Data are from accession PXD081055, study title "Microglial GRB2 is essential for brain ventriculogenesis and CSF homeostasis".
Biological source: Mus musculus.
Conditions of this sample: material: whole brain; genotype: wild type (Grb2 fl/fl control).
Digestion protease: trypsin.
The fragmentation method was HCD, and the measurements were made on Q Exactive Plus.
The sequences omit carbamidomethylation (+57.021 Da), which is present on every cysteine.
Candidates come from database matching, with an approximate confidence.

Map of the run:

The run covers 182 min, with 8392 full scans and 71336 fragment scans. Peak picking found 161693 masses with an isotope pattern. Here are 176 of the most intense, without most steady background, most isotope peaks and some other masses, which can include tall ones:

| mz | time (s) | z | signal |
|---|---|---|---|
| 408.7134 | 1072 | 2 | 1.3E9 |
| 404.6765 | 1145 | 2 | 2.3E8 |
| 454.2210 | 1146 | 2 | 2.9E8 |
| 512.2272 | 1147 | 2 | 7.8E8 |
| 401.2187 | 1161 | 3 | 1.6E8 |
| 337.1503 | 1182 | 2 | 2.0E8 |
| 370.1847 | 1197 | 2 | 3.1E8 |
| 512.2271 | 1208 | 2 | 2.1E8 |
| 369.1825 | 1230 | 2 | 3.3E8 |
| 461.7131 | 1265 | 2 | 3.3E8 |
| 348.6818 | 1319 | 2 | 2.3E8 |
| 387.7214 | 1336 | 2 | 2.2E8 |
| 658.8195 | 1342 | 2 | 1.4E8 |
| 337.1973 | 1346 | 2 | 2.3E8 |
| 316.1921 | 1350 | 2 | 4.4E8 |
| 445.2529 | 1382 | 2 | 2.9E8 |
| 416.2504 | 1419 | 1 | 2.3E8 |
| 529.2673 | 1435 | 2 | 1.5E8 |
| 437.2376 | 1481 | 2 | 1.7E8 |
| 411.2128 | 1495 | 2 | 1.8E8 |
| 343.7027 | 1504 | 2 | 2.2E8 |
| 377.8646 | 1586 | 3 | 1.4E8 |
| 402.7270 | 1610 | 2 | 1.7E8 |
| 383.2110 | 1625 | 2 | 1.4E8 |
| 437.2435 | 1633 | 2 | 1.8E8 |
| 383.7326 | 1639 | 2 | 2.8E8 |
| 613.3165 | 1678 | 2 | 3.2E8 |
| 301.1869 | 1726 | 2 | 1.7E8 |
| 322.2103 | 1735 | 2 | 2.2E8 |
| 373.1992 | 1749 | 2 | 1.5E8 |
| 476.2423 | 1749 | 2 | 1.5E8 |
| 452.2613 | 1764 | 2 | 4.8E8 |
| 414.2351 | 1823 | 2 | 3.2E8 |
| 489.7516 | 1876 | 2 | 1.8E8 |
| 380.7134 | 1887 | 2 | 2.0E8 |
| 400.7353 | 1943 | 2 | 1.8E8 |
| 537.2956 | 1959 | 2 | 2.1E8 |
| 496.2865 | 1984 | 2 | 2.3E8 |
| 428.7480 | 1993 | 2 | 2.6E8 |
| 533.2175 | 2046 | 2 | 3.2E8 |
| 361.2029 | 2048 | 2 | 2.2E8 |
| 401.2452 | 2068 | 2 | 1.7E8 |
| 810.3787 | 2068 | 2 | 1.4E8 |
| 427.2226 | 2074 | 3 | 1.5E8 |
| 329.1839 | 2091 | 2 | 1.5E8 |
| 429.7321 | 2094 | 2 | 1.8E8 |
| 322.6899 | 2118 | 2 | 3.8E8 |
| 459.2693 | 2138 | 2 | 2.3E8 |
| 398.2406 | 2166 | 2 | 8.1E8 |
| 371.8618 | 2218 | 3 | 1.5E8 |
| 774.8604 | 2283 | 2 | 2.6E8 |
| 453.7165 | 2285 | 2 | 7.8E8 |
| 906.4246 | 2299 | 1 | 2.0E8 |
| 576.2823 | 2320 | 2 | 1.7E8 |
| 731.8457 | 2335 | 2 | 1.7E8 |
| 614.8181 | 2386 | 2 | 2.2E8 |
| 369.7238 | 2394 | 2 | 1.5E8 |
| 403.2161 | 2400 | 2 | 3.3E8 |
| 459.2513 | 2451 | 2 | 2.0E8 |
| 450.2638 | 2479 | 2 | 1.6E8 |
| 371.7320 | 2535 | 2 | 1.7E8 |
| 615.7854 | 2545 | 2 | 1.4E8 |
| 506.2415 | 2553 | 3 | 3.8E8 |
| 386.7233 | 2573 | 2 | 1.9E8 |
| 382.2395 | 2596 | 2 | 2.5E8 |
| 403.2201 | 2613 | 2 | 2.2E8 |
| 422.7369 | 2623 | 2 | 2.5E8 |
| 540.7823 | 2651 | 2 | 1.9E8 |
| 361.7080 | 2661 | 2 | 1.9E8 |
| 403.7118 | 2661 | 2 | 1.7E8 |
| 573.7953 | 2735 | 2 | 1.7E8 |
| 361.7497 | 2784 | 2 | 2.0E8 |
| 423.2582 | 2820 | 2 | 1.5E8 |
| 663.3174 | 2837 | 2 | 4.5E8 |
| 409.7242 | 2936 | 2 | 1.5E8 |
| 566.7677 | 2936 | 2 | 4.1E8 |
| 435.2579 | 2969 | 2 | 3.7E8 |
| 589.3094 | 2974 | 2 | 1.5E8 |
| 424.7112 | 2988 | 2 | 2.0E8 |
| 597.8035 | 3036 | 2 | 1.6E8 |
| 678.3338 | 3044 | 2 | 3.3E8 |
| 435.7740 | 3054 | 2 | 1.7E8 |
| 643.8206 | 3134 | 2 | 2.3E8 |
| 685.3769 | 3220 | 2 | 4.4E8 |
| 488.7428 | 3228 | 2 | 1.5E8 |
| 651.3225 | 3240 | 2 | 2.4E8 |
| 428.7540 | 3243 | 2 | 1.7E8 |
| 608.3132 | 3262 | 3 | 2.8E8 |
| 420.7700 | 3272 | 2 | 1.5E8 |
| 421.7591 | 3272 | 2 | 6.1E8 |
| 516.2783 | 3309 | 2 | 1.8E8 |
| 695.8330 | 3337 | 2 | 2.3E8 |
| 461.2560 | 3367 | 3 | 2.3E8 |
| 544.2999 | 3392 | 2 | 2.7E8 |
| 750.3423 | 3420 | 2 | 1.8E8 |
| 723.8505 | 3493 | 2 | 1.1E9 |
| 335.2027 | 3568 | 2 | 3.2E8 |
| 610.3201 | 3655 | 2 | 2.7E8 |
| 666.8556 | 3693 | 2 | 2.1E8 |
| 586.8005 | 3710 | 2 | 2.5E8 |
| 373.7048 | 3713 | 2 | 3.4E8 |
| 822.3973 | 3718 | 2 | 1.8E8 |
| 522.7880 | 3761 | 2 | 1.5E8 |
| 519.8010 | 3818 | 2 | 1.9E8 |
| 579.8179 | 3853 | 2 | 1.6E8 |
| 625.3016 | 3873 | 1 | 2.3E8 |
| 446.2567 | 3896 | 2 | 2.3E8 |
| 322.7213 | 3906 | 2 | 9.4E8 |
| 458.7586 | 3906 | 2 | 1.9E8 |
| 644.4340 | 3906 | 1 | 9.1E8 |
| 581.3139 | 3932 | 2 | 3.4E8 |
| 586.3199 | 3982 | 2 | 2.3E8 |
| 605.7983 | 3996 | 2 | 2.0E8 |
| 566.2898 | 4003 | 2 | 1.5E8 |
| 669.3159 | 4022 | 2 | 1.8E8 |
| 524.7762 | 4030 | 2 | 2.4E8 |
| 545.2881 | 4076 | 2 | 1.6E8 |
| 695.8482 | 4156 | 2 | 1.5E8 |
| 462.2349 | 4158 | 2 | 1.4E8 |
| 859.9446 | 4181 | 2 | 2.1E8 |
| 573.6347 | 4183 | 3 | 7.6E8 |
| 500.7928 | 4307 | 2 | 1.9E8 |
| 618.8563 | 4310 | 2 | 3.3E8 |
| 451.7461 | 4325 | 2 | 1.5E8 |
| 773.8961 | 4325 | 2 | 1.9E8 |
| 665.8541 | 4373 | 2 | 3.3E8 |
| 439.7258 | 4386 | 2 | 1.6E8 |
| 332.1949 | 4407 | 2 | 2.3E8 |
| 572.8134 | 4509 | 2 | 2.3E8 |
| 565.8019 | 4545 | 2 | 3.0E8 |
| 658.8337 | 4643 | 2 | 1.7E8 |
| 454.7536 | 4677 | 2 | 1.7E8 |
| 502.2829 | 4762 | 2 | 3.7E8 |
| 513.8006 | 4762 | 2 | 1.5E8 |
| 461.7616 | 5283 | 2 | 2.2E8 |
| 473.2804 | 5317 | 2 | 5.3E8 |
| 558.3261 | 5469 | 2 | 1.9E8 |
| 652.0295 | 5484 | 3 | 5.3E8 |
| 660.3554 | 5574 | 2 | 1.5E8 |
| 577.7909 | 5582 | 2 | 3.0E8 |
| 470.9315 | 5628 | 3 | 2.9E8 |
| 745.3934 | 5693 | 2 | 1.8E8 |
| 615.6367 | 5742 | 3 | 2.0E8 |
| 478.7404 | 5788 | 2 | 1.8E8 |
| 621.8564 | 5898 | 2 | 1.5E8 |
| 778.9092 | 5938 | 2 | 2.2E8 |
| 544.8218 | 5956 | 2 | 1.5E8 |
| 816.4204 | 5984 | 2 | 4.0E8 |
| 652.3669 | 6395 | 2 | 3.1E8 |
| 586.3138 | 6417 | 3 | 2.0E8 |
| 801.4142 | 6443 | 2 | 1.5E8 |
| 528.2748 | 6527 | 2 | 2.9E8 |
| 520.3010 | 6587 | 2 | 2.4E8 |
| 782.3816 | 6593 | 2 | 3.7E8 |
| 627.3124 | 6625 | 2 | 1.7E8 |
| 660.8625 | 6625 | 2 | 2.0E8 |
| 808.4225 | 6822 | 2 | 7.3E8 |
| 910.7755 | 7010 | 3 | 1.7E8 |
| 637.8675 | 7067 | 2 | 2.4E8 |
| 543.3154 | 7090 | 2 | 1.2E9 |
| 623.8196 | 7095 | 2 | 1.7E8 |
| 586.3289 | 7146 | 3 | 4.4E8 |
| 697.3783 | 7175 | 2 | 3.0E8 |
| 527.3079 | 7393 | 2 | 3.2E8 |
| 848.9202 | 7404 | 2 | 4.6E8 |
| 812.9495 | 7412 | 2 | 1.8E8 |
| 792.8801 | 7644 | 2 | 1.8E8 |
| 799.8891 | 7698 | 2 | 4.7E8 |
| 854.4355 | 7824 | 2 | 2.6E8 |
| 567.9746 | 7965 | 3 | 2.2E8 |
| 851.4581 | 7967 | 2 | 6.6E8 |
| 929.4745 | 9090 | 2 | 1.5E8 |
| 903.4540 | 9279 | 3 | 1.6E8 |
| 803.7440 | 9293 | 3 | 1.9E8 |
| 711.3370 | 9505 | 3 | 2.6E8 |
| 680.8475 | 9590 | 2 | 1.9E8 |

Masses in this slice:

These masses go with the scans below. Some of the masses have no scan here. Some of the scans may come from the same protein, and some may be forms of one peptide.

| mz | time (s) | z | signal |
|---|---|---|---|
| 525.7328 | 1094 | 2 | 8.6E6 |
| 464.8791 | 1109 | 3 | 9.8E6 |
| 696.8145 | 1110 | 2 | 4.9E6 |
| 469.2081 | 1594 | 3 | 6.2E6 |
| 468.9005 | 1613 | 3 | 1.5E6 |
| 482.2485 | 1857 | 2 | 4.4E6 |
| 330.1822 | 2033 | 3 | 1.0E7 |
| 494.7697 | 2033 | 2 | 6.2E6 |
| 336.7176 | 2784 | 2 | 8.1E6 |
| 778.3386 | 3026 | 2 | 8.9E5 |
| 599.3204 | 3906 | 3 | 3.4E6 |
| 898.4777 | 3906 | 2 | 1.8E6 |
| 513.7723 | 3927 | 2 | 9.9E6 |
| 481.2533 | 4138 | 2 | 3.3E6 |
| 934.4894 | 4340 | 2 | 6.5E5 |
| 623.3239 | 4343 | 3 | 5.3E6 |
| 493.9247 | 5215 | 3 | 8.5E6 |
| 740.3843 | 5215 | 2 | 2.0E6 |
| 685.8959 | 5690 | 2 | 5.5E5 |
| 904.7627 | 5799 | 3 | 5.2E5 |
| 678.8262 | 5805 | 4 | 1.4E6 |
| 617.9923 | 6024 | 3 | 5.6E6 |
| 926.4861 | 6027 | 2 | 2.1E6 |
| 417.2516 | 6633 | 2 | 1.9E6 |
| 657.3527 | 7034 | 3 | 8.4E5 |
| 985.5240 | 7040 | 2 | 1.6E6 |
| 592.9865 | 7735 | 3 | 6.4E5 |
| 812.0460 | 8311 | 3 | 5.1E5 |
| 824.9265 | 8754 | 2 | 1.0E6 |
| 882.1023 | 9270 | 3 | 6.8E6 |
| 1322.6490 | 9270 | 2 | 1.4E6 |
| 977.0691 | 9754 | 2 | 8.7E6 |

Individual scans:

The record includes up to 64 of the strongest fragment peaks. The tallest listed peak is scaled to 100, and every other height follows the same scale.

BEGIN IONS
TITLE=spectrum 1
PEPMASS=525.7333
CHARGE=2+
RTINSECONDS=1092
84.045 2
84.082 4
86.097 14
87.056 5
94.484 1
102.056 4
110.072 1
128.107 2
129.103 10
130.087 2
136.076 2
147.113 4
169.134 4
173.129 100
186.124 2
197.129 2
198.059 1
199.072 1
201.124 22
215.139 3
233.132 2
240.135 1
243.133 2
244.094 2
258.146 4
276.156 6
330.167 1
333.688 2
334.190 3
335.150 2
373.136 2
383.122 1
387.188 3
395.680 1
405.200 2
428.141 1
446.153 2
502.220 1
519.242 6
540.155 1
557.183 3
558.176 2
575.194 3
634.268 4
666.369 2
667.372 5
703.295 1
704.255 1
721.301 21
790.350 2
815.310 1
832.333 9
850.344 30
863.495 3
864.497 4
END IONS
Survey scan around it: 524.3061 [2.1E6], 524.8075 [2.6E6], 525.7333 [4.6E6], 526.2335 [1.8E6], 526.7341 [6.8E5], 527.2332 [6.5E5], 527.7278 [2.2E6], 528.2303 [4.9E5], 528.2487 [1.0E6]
Ions assigned:
imm E-H2O: 84.045
imm K-NH3: 84.082
imm L/I: 86.097
imm N: 87.056
imm E: 102.056
y1-H2O+: 129.103
y1-NH3+: 130.087
y1+: 147.113
a2+: 173.129
b2+: 201.124
int LE-CO: 215.139
int LE: 243.133
int NE: 244.094
y2-H2O+: 258.146
y2+: 276.156
b3+: 330.167
int NEE: 373.136
y3-H2O+: 387.188
y3+: 405.200
int ESDN: 446.153
y4-NH3+: 502.220
y4+: 519.242
y5+: 634.268
y6-H2O+: 703.295
y6+: 721.301
y7-H2O+: 832.333
y7+: 850.344
Hits:
1) SLESDNEEK [99%]

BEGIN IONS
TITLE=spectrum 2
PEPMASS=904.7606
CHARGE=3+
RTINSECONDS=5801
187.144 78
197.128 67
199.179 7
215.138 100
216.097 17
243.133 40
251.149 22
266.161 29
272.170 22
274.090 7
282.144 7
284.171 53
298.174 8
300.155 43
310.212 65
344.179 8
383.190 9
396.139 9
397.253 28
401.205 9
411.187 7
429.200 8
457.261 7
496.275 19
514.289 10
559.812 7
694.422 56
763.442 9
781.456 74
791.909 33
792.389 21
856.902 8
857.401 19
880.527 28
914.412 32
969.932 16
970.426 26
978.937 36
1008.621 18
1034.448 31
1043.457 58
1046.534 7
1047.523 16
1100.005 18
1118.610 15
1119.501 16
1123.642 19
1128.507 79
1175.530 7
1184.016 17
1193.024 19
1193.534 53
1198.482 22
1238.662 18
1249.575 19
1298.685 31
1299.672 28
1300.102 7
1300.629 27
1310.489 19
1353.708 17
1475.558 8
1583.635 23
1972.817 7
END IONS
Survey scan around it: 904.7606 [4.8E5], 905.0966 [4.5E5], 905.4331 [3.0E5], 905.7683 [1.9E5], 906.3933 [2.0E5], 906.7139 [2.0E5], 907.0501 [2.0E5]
Ions assigned:
a2+: 187.144
b2-H2O+: 197.128
b2+: 215.138
int LE: 243.133
int LH: 251.149
y2-H2O+: 266.161
int LEG-H2O: 282.144
y2+: 284.171
int PTV: 298.174
int LEG: 300.155
b3-H2O+: 310.212
int TLE: 344.179
y3+: 397.253
int TLEG: 401.205
int EGLE: 429.200
b4+: 457.261
b5-H2O+: 496.275
b5+: 514.289
y6+: 694.422
y7-H2O+: 763.442
y7+: 781.456
y14++: 792.389
y15++: 856.902
y8+: 880.527
y16++: 914.412
y17-H2O++: 969.932
y17-NH3++: 970.426
y17++: 978.937
y9+: 1008.621
y18-H2O++: 1034.448
y18++: 1043.457
y19++: 1100.005
y20-H2O++: 1119.501
y10+: 1123.642
y20++: 1128.507
y21-H2O++: 1184.016
y21++: 1193.024
y11+: 1238.662
y22++: 1249.575
y23++: 1300.102
y12+: 1353.708
Hits:
1) LTLEGLEEDEDDDDDKVSPTVLHK [99%]

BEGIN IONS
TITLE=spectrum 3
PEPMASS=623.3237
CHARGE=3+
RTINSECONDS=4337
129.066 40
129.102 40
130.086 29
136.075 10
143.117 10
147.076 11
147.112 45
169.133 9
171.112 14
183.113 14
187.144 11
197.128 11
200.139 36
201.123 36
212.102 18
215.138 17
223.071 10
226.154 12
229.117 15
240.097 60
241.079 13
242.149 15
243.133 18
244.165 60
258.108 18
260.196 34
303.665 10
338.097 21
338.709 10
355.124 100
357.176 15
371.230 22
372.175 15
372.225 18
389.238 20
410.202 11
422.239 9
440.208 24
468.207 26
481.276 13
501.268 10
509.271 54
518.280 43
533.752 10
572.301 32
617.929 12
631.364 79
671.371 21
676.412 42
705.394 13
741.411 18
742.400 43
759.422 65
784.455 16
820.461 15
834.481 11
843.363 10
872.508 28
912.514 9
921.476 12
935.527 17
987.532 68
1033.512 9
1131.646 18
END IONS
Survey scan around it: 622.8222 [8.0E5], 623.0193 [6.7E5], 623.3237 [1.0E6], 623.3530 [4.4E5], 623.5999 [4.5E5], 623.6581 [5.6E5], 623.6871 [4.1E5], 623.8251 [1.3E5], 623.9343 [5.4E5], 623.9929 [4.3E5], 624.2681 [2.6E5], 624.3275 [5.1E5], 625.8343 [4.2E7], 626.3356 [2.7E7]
Ions assigned:
y1-H2O+: 129.102
y1-NH3+: 130.086
a2+: 143.117
y1+: 147.112
b2+: 171.112
y2-H2O+: 226.154
y2+: 244.165
y4+: 372.225
y5+: 501.268
b10-H2O++: 533.752
y6+: 572.301
y7+: 671.371
y8+: 784.455
b8+: 843.363
y9+: 912.514
Hits:
1) LGTAM(ox)SHEIQLVAEGAPK [99%]
Likely co-fragmented peptide: NLPPSGAVPVTGTPPHVVK (3+), giving b4+ 422.239, b5+ 509.271, y6+ 676.412, y8+ 834.481, y9+ 935.527, y11+ 1131.646

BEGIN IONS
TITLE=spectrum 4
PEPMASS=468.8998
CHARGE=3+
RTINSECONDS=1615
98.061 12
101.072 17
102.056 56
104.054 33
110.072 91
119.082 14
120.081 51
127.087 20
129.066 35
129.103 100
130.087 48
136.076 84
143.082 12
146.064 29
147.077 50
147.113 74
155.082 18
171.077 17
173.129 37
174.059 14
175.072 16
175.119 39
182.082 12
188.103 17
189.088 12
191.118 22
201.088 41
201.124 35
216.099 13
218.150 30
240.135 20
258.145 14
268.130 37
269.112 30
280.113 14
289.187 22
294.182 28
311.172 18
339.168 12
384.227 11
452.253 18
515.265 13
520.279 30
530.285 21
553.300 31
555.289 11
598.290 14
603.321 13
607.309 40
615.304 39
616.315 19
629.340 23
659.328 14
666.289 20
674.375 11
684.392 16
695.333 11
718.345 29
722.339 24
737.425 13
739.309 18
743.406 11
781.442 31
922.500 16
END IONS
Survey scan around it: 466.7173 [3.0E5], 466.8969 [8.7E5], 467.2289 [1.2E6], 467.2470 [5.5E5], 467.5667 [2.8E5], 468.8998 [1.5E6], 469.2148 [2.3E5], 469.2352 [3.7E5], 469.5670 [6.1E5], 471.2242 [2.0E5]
Ions assigned:
imm Q: 101.072
imm H: 110.072
y1-H2O+: 129.103
y1-NH3+: 130.087
imm Y: 136.076
a2+: 147.077
y1+: 147.113
b2+: 175.072
y2-NH3+: 201.124
y2+: 218.150
y3+: 289.187
y4+: 452.253
y10++: 530.285
y5+: 553.300
y12-NH3++: 607.309
y13++: 659.328
y7+: 737.425
b8+: 739.309
y9+: 922.500
Hits:
1) SSGNHGQALTYAAK [99%]

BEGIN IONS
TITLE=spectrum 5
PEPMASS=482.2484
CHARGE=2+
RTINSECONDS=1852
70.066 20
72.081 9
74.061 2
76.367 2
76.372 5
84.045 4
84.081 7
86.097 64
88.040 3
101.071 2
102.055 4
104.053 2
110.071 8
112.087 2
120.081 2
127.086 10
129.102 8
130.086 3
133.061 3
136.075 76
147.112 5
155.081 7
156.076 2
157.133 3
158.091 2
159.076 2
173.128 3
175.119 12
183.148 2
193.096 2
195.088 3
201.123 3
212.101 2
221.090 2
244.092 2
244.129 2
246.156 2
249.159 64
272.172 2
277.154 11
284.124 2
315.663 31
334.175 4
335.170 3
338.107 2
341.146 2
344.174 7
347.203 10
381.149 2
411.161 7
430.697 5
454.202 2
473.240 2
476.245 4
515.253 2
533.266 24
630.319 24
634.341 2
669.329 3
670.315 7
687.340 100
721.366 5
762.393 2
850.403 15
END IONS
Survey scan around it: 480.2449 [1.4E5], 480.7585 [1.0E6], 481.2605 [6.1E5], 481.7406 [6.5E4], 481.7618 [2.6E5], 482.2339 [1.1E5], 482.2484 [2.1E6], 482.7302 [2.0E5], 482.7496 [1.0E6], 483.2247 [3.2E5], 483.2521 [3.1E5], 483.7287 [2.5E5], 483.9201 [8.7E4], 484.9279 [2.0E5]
Ions assigned:
imm P: 70.066
imm T: 74.061
imm E-H2O: 84.045
imm L/I: 86.097
imm E: 102.055
imm R-NH3: 112.087
int GP-CO: 127.086
imm Y: 136.075
int GP: 155.081
y1-NH3+: 158.091
y1+: 175.119
int YG-CO: 193.096
int GPG: 212.101
int YG: 221.090
y2+: 246.156
a2+: 249.159
b2+: 277.154
int PGE: 284.124
y6++: 315.663
b3+: 334.175
y7-H2O++: 335.170
int GPGE: 341.146
y7++: 344.174
y3+: 347.203
precursor-H2O++: 473.240
y4+: 476.245
y5-H2O+: 515.253
y5+: 533.266
y6+: 630.319
y7-H2O+: 669.329
y7-NH3+: 670.315
y7+: 687.340
y8+: 850.403
Hits:
1) LYGPGETAR [99%]

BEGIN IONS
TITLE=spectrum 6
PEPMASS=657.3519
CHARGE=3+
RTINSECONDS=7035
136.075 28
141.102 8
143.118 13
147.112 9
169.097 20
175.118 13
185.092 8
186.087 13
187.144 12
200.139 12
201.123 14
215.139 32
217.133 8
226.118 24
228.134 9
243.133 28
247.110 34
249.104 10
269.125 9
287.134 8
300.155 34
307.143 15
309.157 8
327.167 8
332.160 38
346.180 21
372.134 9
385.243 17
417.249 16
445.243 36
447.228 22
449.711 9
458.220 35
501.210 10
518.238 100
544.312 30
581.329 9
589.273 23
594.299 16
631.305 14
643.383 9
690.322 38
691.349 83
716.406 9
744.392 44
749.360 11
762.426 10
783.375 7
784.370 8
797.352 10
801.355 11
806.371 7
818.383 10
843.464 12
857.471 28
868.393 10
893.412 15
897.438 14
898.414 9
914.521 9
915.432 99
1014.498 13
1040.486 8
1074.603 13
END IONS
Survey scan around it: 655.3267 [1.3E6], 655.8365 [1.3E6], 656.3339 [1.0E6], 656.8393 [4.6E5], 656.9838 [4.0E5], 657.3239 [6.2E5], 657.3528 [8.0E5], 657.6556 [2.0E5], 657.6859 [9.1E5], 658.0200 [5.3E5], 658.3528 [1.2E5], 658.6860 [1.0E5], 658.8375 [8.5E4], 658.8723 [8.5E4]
Ions assigned:
imm Y: 136.075
int PA-CO: 141.102
y1+: 147.112
int PA: 169.097
a2+: 215.139
int PQ: 226.118
b2+: 243.133
b3+: 300.155
y2+: 307.143
int PQT-H2O: 309.157
int PQT: 327.167
int PAY: 332.160
int PNC: 372.134
int IPAY: 445.243
y8-NH3++: 449.711
y8++: 458.220
y4-NH3+: 501.210
y4+: 518.238
int PAYIV: 544.312
b6+: 581.329
y5+: 589.273
int PAYIVV: 643.383
y6+: 690.322
b7+: 744.392
y7-NH3+: 801.355
y7+: 818.383
b8+: 857.471
y8-NH3+: 898.414
y8+: 915.432
y9+: 1014.498
Hits:
1) LEGIPAYIVVPQTAPNCK [99%]

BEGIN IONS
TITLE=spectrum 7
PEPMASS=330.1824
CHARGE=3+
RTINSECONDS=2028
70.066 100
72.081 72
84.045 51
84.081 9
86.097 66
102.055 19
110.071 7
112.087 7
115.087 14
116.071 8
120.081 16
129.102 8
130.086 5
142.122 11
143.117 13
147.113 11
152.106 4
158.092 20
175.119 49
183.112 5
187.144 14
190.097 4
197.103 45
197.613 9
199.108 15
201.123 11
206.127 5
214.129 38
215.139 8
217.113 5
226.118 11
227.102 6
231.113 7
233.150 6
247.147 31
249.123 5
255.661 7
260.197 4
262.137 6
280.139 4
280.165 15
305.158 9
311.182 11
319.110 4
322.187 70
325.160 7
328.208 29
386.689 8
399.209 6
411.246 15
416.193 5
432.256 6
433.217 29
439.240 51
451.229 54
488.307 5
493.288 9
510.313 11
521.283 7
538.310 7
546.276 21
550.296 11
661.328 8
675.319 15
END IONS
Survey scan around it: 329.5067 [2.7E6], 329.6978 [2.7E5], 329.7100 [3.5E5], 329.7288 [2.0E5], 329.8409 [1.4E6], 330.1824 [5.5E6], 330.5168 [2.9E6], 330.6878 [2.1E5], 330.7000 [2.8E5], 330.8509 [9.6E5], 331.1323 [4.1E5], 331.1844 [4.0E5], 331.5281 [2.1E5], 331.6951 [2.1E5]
Ions assigned:
imm P: 70.066
imm V: 72.081
imm E-H2O: 84.045
imm E: 102.055
imm R-NH3: 112.087
imm F: 120.081
y1-NH3+: 158.092
y1+: 175.119
b2-NH3+: 197.103
b2+: 214.129
y3-H2O++: 217.113
y3++: 226.118
y2-NH3+: 305.158
b3+: 311.182
y2+: 322.187
a4+: 411.246
y3-H2O+: 433.217
b4+: 439.240
y3+: 451.229
a5+: 510.313
b5-NH3+: 521.283
b5+: 538.310
y4+: 550.296
y5-NH3+: 661.328
Hits:
1) GRPQVEFR [99%]

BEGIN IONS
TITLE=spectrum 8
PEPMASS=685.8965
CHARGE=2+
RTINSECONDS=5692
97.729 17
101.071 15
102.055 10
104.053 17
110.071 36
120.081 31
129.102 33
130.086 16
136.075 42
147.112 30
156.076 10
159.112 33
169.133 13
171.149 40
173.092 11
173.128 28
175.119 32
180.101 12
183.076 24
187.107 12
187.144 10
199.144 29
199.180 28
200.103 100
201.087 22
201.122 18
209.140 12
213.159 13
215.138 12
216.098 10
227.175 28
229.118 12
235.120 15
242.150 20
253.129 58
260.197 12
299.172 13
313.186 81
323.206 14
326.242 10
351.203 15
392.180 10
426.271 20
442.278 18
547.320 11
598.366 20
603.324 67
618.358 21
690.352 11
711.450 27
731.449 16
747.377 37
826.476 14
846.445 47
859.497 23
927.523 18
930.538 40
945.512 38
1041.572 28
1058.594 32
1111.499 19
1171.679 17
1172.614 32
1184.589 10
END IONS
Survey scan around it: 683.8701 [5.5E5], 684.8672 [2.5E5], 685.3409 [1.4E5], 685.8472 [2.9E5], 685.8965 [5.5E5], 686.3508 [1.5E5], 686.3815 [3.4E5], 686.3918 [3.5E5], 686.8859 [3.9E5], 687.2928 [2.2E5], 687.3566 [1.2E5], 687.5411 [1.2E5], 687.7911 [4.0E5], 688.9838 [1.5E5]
Ions assigned:
imm Q: 101.071
imm H: 110.071
y1+: 156.076
b2-NH3+: 183.076
b2+: 200.103
y2-H2O+: 235.120
y2+: 253.129
b3+: 313.186
int LLV: 326.242
int PGPV: 351.203
b4+: 426.271
y6+: 603.324
y7+: 690.352
y8+: 747.377
y9+: 846.445
y10+: 945.512
y11+: 1058.594
y12+: 1171.679
Hits:
1) AQLLVVGSPGPVPH [99%]

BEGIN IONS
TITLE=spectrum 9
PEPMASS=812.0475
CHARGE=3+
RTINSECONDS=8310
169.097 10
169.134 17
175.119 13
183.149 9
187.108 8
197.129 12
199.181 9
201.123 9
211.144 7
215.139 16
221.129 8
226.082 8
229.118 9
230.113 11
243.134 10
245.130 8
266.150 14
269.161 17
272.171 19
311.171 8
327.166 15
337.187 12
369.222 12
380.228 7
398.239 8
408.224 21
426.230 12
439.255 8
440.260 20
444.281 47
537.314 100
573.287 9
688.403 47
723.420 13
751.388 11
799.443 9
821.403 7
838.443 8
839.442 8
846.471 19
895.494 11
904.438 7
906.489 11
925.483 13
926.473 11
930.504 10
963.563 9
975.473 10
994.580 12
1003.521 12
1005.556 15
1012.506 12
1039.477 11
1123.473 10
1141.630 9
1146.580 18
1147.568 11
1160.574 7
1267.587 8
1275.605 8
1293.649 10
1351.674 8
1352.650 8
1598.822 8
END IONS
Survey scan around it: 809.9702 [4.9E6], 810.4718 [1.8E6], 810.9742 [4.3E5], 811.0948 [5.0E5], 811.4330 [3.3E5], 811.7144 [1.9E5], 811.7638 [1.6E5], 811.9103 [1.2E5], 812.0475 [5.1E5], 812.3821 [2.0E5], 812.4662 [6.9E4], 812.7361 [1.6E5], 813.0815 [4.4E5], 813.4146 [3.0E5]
Ions assigned:
b3-H2O+: 311.171
y4+: 444.281
y6+: 688.403
y8+: 930.504
y10+: 1146.580
y11+: 1293.649
Hits:
1) QSLYEEENFFSENQPFPSLK at M+1 [90%]

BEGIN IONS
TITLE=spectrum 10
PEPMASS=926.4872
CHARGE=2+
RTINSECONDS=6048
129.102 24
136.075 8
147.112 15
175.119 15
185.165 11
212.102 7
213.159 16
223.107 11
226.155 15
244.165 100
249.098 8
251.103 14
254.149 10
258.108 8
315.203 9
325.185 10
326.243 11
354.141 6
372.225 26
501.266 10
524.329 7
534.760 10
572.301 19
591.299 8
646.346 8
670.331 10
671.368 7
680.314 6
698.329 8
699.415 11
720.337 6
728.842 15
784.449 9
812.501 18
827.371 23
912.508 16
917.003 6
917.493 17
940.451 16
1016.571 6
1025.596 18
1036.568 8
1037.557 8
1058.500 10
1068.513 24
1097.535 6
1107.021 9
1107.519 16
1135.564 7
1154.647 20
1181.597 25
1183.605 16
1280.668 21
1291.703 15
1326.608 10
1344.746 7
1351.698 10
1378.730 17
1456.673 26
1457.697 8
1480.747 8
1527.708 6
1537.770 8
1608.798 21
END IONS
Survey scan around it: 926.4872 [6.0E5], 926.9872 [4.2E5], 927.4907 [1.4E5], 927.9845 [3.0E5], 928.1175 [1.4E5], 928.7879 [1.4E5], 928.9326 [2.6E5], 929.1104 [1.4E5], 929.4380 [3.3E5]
Compared with scan 3, this peptide measures about 15.99 Da lighter. Shared peaks include scan 3's y1+, y2+, y4+, y5+, y6+, y7+, y8+ and y9+. Shifted by that mass: scan 3's b8+ to 827.371.
Ions assigned:
y1-H2O+: 129.102
y1+: 147.112
int LV-CO: 185.165
int LV: 213.159
y2-H2O+: 226.155
y2+: 244.165
b3-H2O+: 254.149
int AEG: 258.108
y3+: 315.203
b4-H2O+: 325.185
int SHE: 354.141
y4+: 372.225
y5+: 501.266
b10++: 534.760
y6+: 572.301
b11++: 591.299
y12++: 646.346
a7+: 670.331
y7+: 671.368
b7-H2O+: 680.314
b7+: 698.329
y8+: 784.449
b8+: 827.371
y9+: 912.508
precursor-H2O++: 917.493
b9+: 940.451
y10+: 1025.596
b10+: 1068.513
y11+: 1154.647
b11+: 1181.597
b12+: 1280.668
y12+: 1291.703
b13+: 1351.698
y13+: 1378.730
b14+: 1480.747
b15+: 1537.770
b16+: 1608.798
Hits:
1) LGTAMSHEIQLVAEGAPK [99%]

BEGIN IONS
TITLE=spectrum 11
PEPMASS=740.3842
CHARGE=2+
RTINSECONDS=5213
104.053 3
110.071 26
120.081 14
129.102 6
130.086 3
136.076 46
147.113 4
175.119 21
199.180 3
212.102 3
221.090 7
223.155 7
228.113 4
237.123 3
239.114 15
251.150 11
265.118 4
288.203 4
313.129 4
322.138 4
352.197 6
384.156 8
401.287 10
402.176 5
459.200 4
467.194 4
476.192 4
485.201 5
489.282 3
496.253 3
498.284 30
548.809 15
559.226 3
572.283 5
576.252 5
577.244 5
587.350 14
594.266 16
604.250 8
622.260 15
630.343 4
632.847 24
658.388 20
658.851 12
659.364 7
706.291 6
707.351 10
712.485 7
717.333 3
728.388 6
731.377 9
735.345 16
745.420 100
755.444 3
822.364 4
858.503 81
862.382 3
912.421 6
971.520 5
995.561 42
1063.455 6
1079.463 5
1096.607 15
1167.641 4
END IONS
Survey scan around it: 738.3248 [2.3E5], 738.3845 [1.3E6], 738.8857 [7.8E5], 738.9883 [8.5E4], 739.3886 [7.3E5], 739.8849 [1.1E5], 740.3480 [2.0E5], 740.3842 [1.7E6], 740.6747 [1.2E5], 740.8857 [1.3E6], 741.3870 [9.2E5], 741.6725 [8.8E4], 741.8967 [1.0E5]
Ions assigned:
imm H: 110.071
imm Y: 136.076
y1+: 175.119
b2+: 221.090
int HL-CO: 223.155
int YT-CO: 237.123
int TH: 239.114
int HL: 251.150
int YT: 265.118
y2+: 288.203
int GYT: 322.138
int THL: 352.197
b3+: 384.156
y3+: 401.287
int YTH: 402.176
int GYTH: 459.200
b4-H2O+: 467.194
b4+: 485.201
y9-H2O++: 489.282
y9++: 498.284
y10++: 548.809
y5+: 587.350
a5+: 594.266
b5-H2O+: 604.250
b5+: 622.260
y11++: 630.343
y6+: 658.388
y12++: 658.851
a6+: 707.351
b6-H2O+: 717.333
y7-NH3+: 728.388
precursor-H2O++: 731.377
b6+: 735.345
y7+: 745.420
y8+: 858.503
y9+: 995.561
y10+: 1096.607
Hits:
1) YGYTHLSAGELLR [99%]

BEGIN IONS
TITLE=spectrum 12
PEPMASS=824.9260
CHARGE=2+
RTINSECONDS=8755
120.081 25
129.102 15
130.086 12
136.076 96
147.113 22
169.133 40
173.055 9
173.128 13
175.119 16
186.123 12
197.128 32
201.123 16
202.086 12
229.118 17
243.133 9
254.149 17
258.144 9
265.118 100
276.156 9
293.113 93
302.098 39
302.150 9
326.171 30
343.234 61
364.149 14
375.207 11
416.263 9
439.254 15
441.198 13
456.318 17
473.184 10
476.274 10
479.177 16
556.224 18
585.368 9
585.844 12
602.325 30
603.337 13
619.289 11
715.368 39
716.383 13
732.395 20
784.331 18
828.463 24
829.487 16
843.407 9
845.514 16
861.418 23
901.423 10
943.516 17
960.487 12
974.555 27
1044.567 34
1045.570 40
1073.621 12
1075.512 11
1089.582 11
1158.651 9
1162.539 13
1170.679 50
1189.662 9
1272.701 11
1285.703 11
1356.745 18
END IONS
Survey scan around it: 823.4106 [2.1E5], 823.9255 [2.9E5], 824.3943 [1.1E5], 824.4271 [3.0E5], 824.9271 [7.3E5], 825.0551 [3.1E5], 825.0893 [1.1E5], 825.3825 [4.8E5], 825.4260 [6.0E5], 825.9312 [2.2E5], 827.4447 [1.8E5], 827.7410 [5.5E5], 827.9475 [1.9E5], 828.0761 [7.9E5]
Ions assigned:
imm F: 120.081
y1-H2O+: 129.102
y1-NH3+: 130.086
imm Y: 136.076
y1+: 147.113
int PV-CO: 169.133
int PV: 197.128
int EL: 243.133
a2+: 265.118
b2+: 293.113
int PVE: 326.171
y3+: 343.234
b3+: 364.149
int PVEL: 439.254
int DPVE: 441.198
y4+: 456.318
b4+: 479.177
y10++: 585.844
int PVELFE: 715.368
y7+: 845.514
y8+: 974.555
y9+: 1073.621
y10+: 1170.679
y11+: 1285.703
y12+: 1356.745
Hits:
1) YEADPVELFEIPVK [99%]
Likely co-fragmented peptide: IDM(ox)NLTDLLGELQR (2+), giving y1+ 175.119, b2+ 229.118, y3+ 416.263, y5+ 602.325, y8+ 943.516, y9+ 1044.567

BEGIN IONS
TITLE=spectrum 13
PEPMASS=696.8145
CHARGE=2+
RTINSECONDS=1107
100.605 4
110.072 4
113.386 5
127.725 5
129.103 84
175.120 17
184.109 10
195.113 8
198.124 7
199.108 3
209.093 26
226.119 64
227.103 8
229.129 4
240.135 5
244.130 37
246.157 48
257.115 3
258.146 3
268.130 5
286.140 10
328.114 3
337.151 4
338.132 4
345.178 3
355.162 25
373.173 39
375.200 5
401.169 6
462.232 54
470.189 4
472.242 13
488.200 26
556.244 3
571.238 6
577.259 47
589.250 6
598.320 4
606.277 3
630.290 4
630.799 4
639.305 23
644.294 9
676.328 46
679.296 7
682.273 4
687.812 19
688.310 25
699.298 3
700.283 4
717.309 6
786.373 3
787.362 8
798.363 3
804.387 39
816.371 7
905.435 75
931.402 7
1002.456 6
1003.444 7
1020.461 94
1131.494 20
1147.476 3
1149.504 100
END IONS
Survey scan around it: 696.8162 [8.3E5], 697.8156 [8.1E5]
Ions assigned:
y1+: 175.120
b2-H2O+: 226.119
b2-NH3+: 227.103
y2-NH3+: 229.129
int KE-H2O: 240.135
b2+: 244.130
y2+: 246.157
int KE: 258.146
a3+: 345.178
b3-H2O+: 355.162
b3+: 373.173
y3+: 375.200
y4+: 462.232
b4-H2O+: 470.189
b4+: 488.200
b5-H2O+: 571.238
y5+: 577.259
b5+: 589.250
y11++: 639.305
y6+: 676.328
precursor-H2O++: 687.812
precursor-NH3++: 688.310
b6-H2O+: 699.298
b6-NH3+: 700.283
b6+: 717.309
y7-H2O+: 786.373
y7-NH3+: 787.362
b7-H2O+: 798.363
y7+: 804.387
b7+: 816.371
y8+: 905.435
b8+: 931.402
y9-H2O+: 1002.456
y9-NH3+: 1003.444
y9+: 1020.461
y10-H2O+: 1131.494
b10+: 1147.476
y10+: 1149.504
Hits:
1) DKEDTQVDSEAR [99%]

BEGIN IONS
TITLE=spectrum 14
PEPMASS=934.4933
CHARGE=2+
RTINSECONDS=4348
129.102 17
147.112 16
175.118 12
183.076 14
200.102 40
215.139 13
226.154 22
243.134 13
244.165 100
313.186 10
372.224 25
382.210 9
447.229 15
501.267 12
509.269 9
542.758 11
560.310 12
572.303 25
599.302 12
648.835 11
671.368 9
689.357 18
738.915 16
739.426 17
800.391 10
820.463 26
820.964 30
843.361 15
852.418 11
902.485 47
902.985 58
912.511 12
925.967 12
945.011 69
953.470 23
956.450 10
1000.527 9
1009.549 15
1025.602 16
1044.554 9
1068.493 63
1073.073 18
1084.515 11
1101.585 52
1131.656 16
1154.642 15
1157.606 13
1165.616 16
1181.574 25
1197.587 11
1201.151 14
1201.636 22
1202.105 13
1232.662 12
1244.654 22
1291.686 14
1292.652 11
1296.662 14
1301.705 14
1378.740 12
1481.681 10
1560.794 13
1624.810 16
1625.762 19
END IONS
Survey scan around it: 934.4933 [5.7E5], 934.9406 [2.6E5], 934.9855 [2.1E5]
The same neutral mass as scan 3, in a different charge state and at about the same time. The peaks in common include scan 3's b8+, y1+, y2+, y4+, y5+, y6+, y7+ and y9+.
Ions assigned:
y1-H2O+: 129.102
y1+: 147.112
y2-H2O+: 226.154
y2+: 244.165
y4+: 372.224
y5+: 501.267
b10++: 542.758
y6+: 572.303
b11++: 599.302
b12++: 648.835
y7+: 671.368
b8+: 843.361
b17-H2O++: 852.418
precursor-CH4SO++: 902.485
precursor-CH4SO++ isotope: 902.985
y9+: 912.511
precursor-NH3++: 925.967
b9+: 956.450
y10+: 1025.602
b10+: 1084.515
y11+: 1154.642
b11+: 1197.587
b12-CH4SO+: 1232.662
y12+: 1291.686
b12+: 1296.662
y13+: 1378.740
b16-CH4SO+: 1560.794
b16+: 1624.810
Hits:
1) LGTAM(ox)SHEIQLVAEGAPK [90%]

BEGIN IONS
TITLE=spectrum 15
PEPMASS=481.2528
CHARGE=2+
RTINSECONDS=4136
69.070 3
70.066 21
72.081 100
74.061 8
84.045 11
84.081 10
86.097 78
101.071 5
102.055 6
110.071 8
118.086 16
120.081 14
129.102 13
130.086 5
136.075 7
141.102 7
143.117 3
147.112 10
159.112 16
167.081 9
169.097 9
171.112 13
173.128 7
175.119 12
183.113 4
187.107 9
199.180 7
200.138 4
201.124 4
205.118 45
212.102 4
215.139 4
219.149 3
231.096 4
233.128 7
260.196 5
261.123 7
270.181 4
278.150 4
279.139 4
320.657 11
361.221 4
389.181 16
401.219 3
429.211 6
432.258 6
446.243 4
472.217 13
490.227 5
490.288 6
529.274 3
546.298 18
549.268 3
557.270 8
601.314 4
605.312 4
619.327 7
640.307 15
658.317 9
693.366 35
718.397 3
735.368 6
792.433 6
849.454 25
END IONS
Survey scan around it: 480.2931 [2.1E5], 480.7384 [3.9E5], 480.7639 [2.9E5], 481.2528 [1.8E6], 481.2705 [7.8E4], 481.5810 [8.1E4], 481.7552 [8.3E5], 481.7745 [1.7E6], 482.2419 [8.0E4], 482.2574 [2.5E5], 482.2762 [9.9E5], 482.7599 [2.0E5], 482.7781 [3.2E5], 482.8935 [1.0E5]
Ions assigned:
imm P: 70.066
imm V: 72.081
imm T: 74.061
imm Q-NH3: 84.045
imm Q: 101.071
y1+: 118.086
imm Y: 136.075
a2+: 141.102
b2+: 169.097
y2-H2O+: 187.107
y2+: 205.118
int PYQ: 389.181
a4+: 401.219
b4+: 429.211
int PYQT: 490.227
a5+: 529.274
b5+: 557.270
b6-H2O+: 640.307
b6+: 658.317
Hits:
1) PAPYQTVSV [99%]

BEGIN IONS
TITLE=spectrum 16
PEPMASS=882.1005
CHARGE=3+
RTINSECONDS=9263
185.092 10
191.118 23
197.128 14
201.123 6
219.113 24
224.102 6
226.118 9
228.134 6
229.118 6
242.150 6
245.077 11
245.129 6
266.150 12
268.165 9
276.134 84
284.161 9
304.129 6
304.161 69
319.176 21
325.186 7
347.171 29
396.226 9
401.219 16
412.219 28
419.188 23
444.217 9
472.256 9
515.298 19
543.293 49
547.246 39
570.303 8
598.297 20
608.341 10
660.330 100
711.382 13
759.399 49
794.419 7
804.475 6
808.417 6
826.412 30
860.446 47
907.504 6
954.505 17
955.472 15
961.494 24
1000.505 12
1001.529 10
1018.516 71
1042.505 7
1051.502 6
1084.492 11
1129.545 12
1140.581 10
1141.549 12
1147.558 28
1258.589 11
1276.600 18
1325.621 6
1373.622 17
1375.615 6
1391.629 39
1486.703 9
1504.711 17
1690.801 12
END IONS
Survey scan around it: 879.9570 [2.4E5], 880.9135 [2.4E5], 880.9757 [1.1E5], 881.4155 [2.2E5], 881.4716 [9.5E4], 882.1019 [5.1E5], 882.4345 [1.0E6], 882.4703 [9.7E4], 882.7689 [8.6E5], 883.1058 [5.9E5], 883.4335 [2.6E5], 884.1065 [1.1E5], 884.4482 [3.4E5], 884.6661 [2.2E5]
Ions assigned:
int PS: 185.092
a2+: 191.118
int PV: 197.128
int TV: 201.123
b2+: 219.113
int GAP: 226.118
int VQ: 228.134
int LD: 229.118
int LQ: 242.150
int DE: 245.077
int VPS-H2O: 266.150
int APV: 268.165
b3+: 276.134
int VPS: 284.161
y2+: 304.161
a4+: 319.176
int GAPV: 325.186
b4+: 347.171
int PSVQ: 412.219
y3+: 419.188
a6+: 515.298
b6+: 543.293
y4+: 547.246
int PSVQW: 598.297
int PVPSVQ: 608.341
y5+: 660.330
int PSVQWL: 711.382
y6+: 759.399
y7+: 860.446
b10+: 954.505
y8+: 961.494
y9-H2O+: 1000.505
y9+: 1018.516
y18-H2O++: 1042.505
y18++: 1051.502
y10-H2O+: 1129.545
b11+: 1140.581
y10+: 1147.558
y11-H2O+: 1258.589
y11+: 1276.600
y12-H2O+: 1373.622
y12+: 1391.629
y13-H2O+: 1486.703
y13+: 1504.711
y14+: 1690.801
Hits:
1) AFGAPVPSVQWLDEEGTTVLQDER [99%]

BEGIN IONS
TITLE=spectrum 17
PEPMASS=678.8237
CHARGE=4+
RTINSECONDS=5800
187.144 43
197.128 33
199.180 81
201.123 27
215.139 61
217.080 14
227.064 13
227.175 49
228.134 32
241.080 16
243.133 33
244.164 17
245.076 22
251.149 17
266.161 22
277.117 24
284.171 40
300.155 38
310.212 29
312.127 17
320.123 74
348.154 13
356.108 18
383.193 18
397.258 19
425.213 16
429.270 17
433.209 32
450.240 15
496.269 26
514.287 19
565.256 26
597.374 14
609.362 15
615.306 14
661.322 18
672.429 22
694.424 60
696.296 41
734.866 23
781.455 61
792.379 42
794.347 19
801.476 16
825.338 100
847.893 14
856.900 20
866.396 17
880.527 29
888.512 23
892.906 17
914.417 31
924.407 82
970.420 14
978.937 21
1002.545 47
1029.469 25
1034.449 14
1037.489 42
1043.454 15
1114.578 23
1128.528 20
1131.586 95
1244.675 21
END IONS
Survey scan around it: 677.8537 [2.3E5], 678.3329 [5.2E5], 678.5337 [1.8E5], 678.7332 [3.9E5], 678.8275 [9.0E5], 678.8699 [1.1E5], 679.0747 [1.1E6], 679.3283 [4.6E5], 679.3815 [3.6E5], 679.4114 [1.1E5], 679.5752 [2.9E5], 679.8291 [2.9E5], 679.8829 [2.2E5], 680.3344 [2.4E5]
Same neutral mass as scan 2, at another charge and at about the same time. Shared peaks include that scan's y6+, y7+, y8+, y14++, y15++, y16++, y17++ and y18++.
Ions assigned:
a2+: 187.144
b2-H2O+: 197.128
b2+: 215.139
y2-H2O+: 266.161
y2+: 284.171
int LEG: 300.155
b3-H2O+: 310.212
y3+: 397.258
b5+: 514.287
y5+: 597.374
b6-H2O+: 609.362
y6+: 694.424
y13++: 734.866
y7+: 781.455
y14++: 792.379
y15-H2O++: 847.893
y15++: 856.900
y8+: 880.527
y16++: 914.417
y17-NH3++: 970.420
y17++: 978.937
y18-H2O++: 1034.449
y18++: 1043.454
Hits:
1) LTLEGLEEDEDDDDDKVSPTVLHK [99%]

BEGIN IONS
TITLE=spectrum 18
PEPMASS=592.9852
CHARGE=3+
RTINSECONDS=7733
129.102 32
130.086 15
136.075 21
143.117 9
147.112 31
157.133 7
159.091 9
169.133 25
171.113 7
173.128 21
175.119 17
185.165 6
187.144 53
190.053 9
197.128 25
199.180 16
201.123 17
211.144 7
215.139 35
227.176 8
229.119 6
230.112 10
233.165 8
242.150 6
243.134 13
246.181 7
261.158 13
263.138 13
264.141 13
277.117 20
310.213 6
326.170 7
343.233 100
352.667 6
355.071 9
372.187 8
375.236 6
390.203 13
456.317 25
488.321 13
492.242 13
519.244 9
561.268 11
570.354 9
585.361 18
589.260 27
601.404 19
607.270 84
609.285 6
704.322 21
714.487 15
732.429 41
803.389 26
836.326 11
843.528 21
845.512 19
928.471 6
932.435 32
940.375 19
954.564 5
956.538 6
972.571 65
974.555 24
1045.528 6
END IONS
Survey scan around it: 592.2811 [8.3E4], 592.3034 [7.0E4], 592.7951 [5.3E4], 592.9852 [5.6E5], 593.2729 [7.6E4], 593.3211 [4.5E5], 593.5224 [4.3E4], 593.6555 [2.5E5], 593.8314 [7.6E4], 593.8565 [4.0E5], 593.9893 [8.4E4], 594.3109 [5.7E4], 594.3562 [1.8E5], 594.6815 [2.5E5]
Against scan 12, the neutral mass is about 128.10 Da heavier. Recurring here: scan 12's y1+, y3+, y4+, y7+ and y8+. Shifted by that mass: that scan's b3+ to 492.242 (b4+ here), b4+ to 607.270 (b5+ here).
Ions assigned:
y1-H2O+: 129.102
y1-NH3+: 130.086
imm Y: 136.075
y1+: 147.112
int PV-CO: 169.133
int PV: 197.128
int VE-CO: 201.123
int IP: 211.144
int EL-CO: 215.139
int VE: 229.119
int LF-CO: 233.165
int EL: 243.134
y2+: 246.181
int LF: 261.158
int FE: 277.117
int IPV: 310.213
int PVE: 326.170
y3+: 343.233
b6++: 352.667
int ELF: 390.203
y4+: 456.317
b4+: 492.242
int ELFE: 519.244
y5+: 585.361
b5-H2O+: 589.260
b5+: 607.270
b6+: 704.322
y6+: 732.429
b7+: 803.389
y7+: 845.512
b8+: 932.435
y8-H2O+: 956.538
y8+: 974.555
b9+: 1045.528
Hits:
1) KYEADPVELFEIPVK [99%]

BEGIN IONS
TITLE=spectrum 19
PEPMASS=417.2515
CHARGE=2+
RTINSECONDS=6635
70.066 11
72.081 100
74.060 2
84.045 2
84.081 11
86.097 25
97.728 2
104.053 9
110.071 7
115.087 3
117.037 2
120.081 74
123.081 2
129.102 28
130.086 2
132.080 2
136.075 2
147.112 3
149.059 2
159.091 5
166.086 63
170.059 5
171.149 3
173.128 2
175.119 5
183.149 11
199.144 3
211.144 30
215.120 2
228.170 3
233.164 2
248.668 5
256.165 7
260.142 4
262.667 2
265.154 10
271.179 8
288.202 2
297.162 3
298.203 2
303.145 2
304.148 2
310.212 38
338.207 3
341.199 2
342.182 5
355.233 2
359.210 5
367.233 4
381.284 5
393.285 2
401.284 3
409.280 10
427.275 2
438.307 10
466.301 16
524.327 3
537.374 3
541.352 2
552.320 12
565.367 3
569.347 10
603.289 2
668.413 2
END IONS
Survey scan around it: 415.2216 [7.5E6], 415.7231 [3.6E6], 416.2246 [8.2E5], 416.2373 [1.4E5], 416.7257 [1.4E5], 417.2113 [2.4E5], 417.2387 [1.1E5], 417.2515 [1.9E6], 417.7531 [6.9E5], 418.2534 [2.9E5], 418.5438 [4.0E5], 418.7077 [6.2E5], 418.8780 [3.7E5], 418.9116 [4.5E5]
Ions assigned:
imm P: 70.066
imm V: 72.081
imm K-NH3: 84.081
imm L/I: 86.097
imm M: 104.053
imm F: 120.081
y1+: 166.086
int VV-CO: 171.149
int PL-CO: 183.149
int VV: 199.144
int PL: 211.144
b2+: 260.142
y2+: 265.154
int PLV: 310.212
int PLVV: 409.280
int KPLV: 438.307
a5+: 541.352
b5-NH3+: 552.320
b5+: 569.347
b6+: 668.413
Hits:
1) MKPLVVF [55%]

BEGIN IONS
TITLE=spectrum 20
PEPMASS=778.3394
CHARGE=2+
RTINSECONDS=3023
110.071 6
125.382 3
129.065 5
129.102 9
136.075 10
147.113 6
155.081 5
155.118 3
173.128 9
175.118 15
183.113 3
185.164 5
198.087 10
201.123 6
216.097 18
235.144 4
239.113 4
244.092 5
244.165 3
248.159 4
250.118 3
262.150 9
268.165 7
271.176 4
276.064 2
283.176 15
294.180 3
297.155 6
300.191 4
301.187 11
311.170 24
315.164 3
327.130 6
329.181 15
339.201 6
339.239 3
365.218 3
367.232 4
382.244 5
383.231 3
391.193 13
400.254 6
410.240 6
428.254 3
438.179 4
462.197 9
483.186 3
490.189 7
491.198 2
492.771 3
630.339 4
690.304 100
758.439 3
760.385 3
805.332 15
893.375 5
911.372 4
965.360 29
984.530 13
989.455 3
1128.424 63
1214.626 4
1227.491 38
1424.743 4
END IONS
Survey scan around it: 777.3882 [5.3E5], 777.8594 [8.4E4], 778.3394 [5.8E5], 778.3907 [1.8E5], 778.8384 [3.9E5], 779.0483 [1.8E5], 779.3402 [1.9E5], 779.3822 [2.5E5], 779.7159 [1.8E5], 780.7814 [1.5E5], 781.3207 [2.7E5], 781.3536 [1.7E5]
Ions assigned:
b2+: 129.065
imm Y: 136.075
int SI-CO: 173.128
y1+: 175.118
int SI-H2O: 183.113
b3-H2O+: 198.087
int SI: 201.123
b3+: 216.097
y2+: 262.150
int CD: 276.064
int SIV: 300.191
a4+: 301.187
b4-H2O+: 311.170
b4+: 329.181
y3+: 391.193
a5+: 400.254
b5-H2O+: 410.240
b5+: 428.254
y8++: 483.186
y6+: 690.304
y7+: 805.332
y8+: 965.360
y9+: 1128.424
y10+: 1227.491
Hits:
1) GASIVYCDPSDESR [99%]

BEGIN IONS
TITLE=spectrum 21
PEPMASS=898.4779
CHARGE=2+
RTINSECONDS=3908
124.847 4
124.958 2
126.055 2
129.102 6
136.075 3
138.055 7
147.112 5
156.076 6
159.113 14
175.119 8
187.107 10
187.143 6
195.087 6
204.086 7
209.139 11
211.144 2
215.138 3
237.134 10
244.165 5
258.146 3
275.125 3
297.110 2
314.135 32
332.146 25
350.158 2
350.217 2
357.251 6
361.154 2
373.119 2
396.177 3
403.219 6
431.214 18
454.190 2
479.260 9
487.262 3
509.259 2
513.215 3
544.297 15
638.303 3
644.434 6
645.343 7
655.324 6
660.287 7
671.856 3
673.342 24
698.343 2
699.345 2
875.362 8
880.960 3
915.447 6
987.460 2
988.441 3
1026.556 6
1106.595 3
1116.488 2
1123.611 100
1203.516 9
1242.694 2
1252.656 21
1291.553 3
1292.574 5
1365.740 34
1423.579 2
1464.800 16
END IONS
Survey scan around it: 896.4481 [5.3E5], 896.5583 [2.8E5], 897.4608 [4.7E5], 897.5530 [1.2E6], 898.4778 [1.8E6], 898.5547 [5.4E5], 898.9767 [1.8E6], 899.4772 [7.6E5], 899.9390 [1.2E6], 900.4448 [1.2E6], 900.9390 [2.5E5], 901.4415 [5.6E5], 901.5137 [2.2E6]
Ions assigned:
y1+: 175.119
int IT-CO: 187.143
b2+: 195.087
int HV-CO: 209.139
int IT: 215.138
int HV: 237.134
int HH: 275.125
b3-H2O+: 314.135
b3+: 332.146
int HVL: 350.217
a4+: 403.219
b4+: 431.214
int HVLE: 479.260
y4+: 487.262
b5+: 544.297
a6+: 645.343
b6-H2O+: 655.324
b6+: 673.342
y6-H2O+: 699.345
y9+: 1026.556
y10+: 1123.611
y11+: 1252.656
y12+: 1365.740
y13+: 1464.800
Hits:
1) GHHVLEPPVITEQSPR [99%]

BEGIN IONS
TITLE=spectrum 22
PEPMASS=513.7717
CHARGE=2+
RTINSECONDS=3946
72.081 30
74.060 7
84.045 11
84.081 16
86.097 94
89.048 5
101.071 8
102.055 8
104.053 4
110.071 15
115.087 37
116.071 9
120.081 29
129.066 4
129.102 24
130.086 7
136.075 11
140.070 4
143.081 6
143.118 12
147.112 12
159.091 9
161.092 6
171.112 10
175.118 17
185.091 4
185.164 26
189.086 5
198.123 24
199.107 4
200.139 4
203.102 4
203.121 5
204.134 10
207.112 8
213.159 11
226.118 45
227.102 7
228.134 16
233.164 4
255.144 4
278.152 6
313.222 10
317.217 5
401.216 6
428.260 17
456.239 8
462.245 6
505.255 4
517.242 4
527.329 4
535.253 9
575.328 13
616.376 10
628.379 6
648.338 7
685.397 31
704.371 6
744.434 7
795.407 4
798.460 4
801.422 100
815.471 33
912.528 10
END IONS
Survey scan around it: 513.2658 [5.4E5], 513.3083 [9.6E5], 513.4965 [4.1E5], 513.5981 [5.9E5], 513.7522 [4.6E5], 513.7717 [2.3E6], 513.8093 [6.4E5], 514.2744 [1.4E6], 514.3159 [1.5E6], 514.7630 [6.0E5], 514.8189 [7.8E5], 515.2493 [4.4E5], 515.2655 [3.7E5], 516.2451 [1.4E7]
Ions assigned:
imm T: 74.060
imm E-H2O: 84.045
imm L/I: 86.097
imm Q: 101.071
imm E: 102.055
imm W: 159.091
y1+: 175.118
a2+: 198.123
b2+: 226.118
y6++: 401.216
y7-H2O++: 456.239
y3+: 462.245
precursor-NH3++: 505.255
y4+: 575.328
b6-H2O+: 648.338
y5+: 704.371
y6+: 801.422
Hits:
1) PQPEITWR [98%]

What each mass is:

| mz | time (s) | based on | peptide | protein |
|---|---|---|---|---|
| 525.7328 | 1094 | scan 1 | SLESDNEEK | L1cam |
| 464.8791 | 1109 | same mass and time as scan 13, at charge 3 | DKEDTQVDSEAR | L1cam |
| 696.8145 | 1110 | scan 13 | DKEDTQVDSEAR | L1cam |
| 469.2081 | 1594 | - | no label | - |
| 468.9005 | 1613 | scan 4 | SSGNHGQALTYAAK | Srr |
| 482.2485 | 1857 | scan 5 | LYGPGETAR | L1cam |
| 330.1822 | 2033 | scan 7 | GRPQVEFR | L1cam |
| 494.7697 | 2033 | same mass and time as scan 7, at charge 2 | GRPQVEFR | L1cam |
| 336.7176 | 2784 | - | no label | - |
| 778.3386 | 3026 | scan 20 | GASIVYCDPSDESR | Srr |
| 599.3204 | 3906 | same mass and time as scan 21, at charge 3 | GHHVLEPPVITEQSPR | L1cam |
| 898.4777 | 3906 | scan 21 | GHHVLEPPVITEQSPR | L1cam |
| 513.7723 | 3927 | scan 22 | PQPEITWR | L1cam |
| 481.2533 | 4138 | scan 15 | PAPYQTVSV | Srr |
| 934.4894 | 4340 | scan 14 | LGTAM(ox)SHEIQLVAEGAPK | L1cam |
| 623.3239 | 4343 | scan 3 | LGTAM(ox)SHEIQLVAEGAPK | L1cam |
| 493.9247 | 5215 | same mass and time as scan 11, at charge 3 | YGYTHLSAGELLR | Cmpk1 |
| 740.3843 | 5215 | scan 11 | YGYTHLSAGELLR | Cmpk1 |
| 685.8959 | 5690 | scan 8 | AQLLVVGSPGPVPH | L1cam |
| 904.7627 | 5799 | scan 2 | LTLEGLEEDEDDDDDKVSPTVLHK | Gpcpd1 |
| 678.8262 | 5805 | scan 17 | LTLEGLEEDEDDDDDKVSPTVLHK | Gpcpd1 |
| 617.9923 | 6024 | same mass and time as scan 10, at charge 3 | LGTAMSHEIQLVAEGAPK | L1cam |
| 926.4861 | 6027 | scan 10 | LGTAMSHEIQLVAEGAPK | L1cam |
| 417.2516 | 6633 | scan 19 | MKPLVVF (uncertain) | Cmpk1, if the peptide is right |
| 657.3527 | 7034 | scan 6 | LEGIPAYIVVPQTAPNCK | Srr |
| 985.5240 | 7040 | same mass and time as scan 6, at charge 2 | LEGIPAYIVVPQTAPNCK | Srr |
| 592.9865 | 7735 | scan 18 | KYEADPVELFEIPVK | Gpcpd1 |
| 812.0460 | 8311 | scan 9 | QSLYEEENFFSENQPFPSLK at M+1 | Gpcpd1 |
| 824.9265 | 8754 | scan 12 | YEADPVELFEIPVK | Gpcpd1 |
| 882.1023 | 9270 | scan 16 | AFGAPVPSVQWLDEEGTTVLQDER | L1cam |
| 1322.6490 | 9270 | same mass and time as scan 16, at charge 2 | AFGAPVPSVQWLDEEGTTVLQDER | L1cam |
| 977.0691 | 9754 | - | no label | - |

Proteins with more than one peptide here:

- Scans 1, 3, 5, 7, 8, 10, 13, 14, 16, 21 and 22: 9 peptides of Neural cell adhesion molecule L1 (L1cam, P11627). These scans cover residues 28-43, 61-68, 119-136, 342-350, 359-366, 449-472, 603-616, 1158-1169 and 1181-1189 of its 1260 residues.
- Scans 2, 9, 12, 17 and 18: 4 peptides of Glycerophosphocholine phosphodiesterase GPCPD1 (Gpcpd1, Q8C0L9). These scans cover residues 161-184, 387-401 and 426-445 of its 675 residues.
- Scans 4, 6, 15 and 20: 4 peptides of Serine racemase (Srr, Q9QZX7). These scans cover residues 83-114, 122-135 and 331-339 of its 339 residues.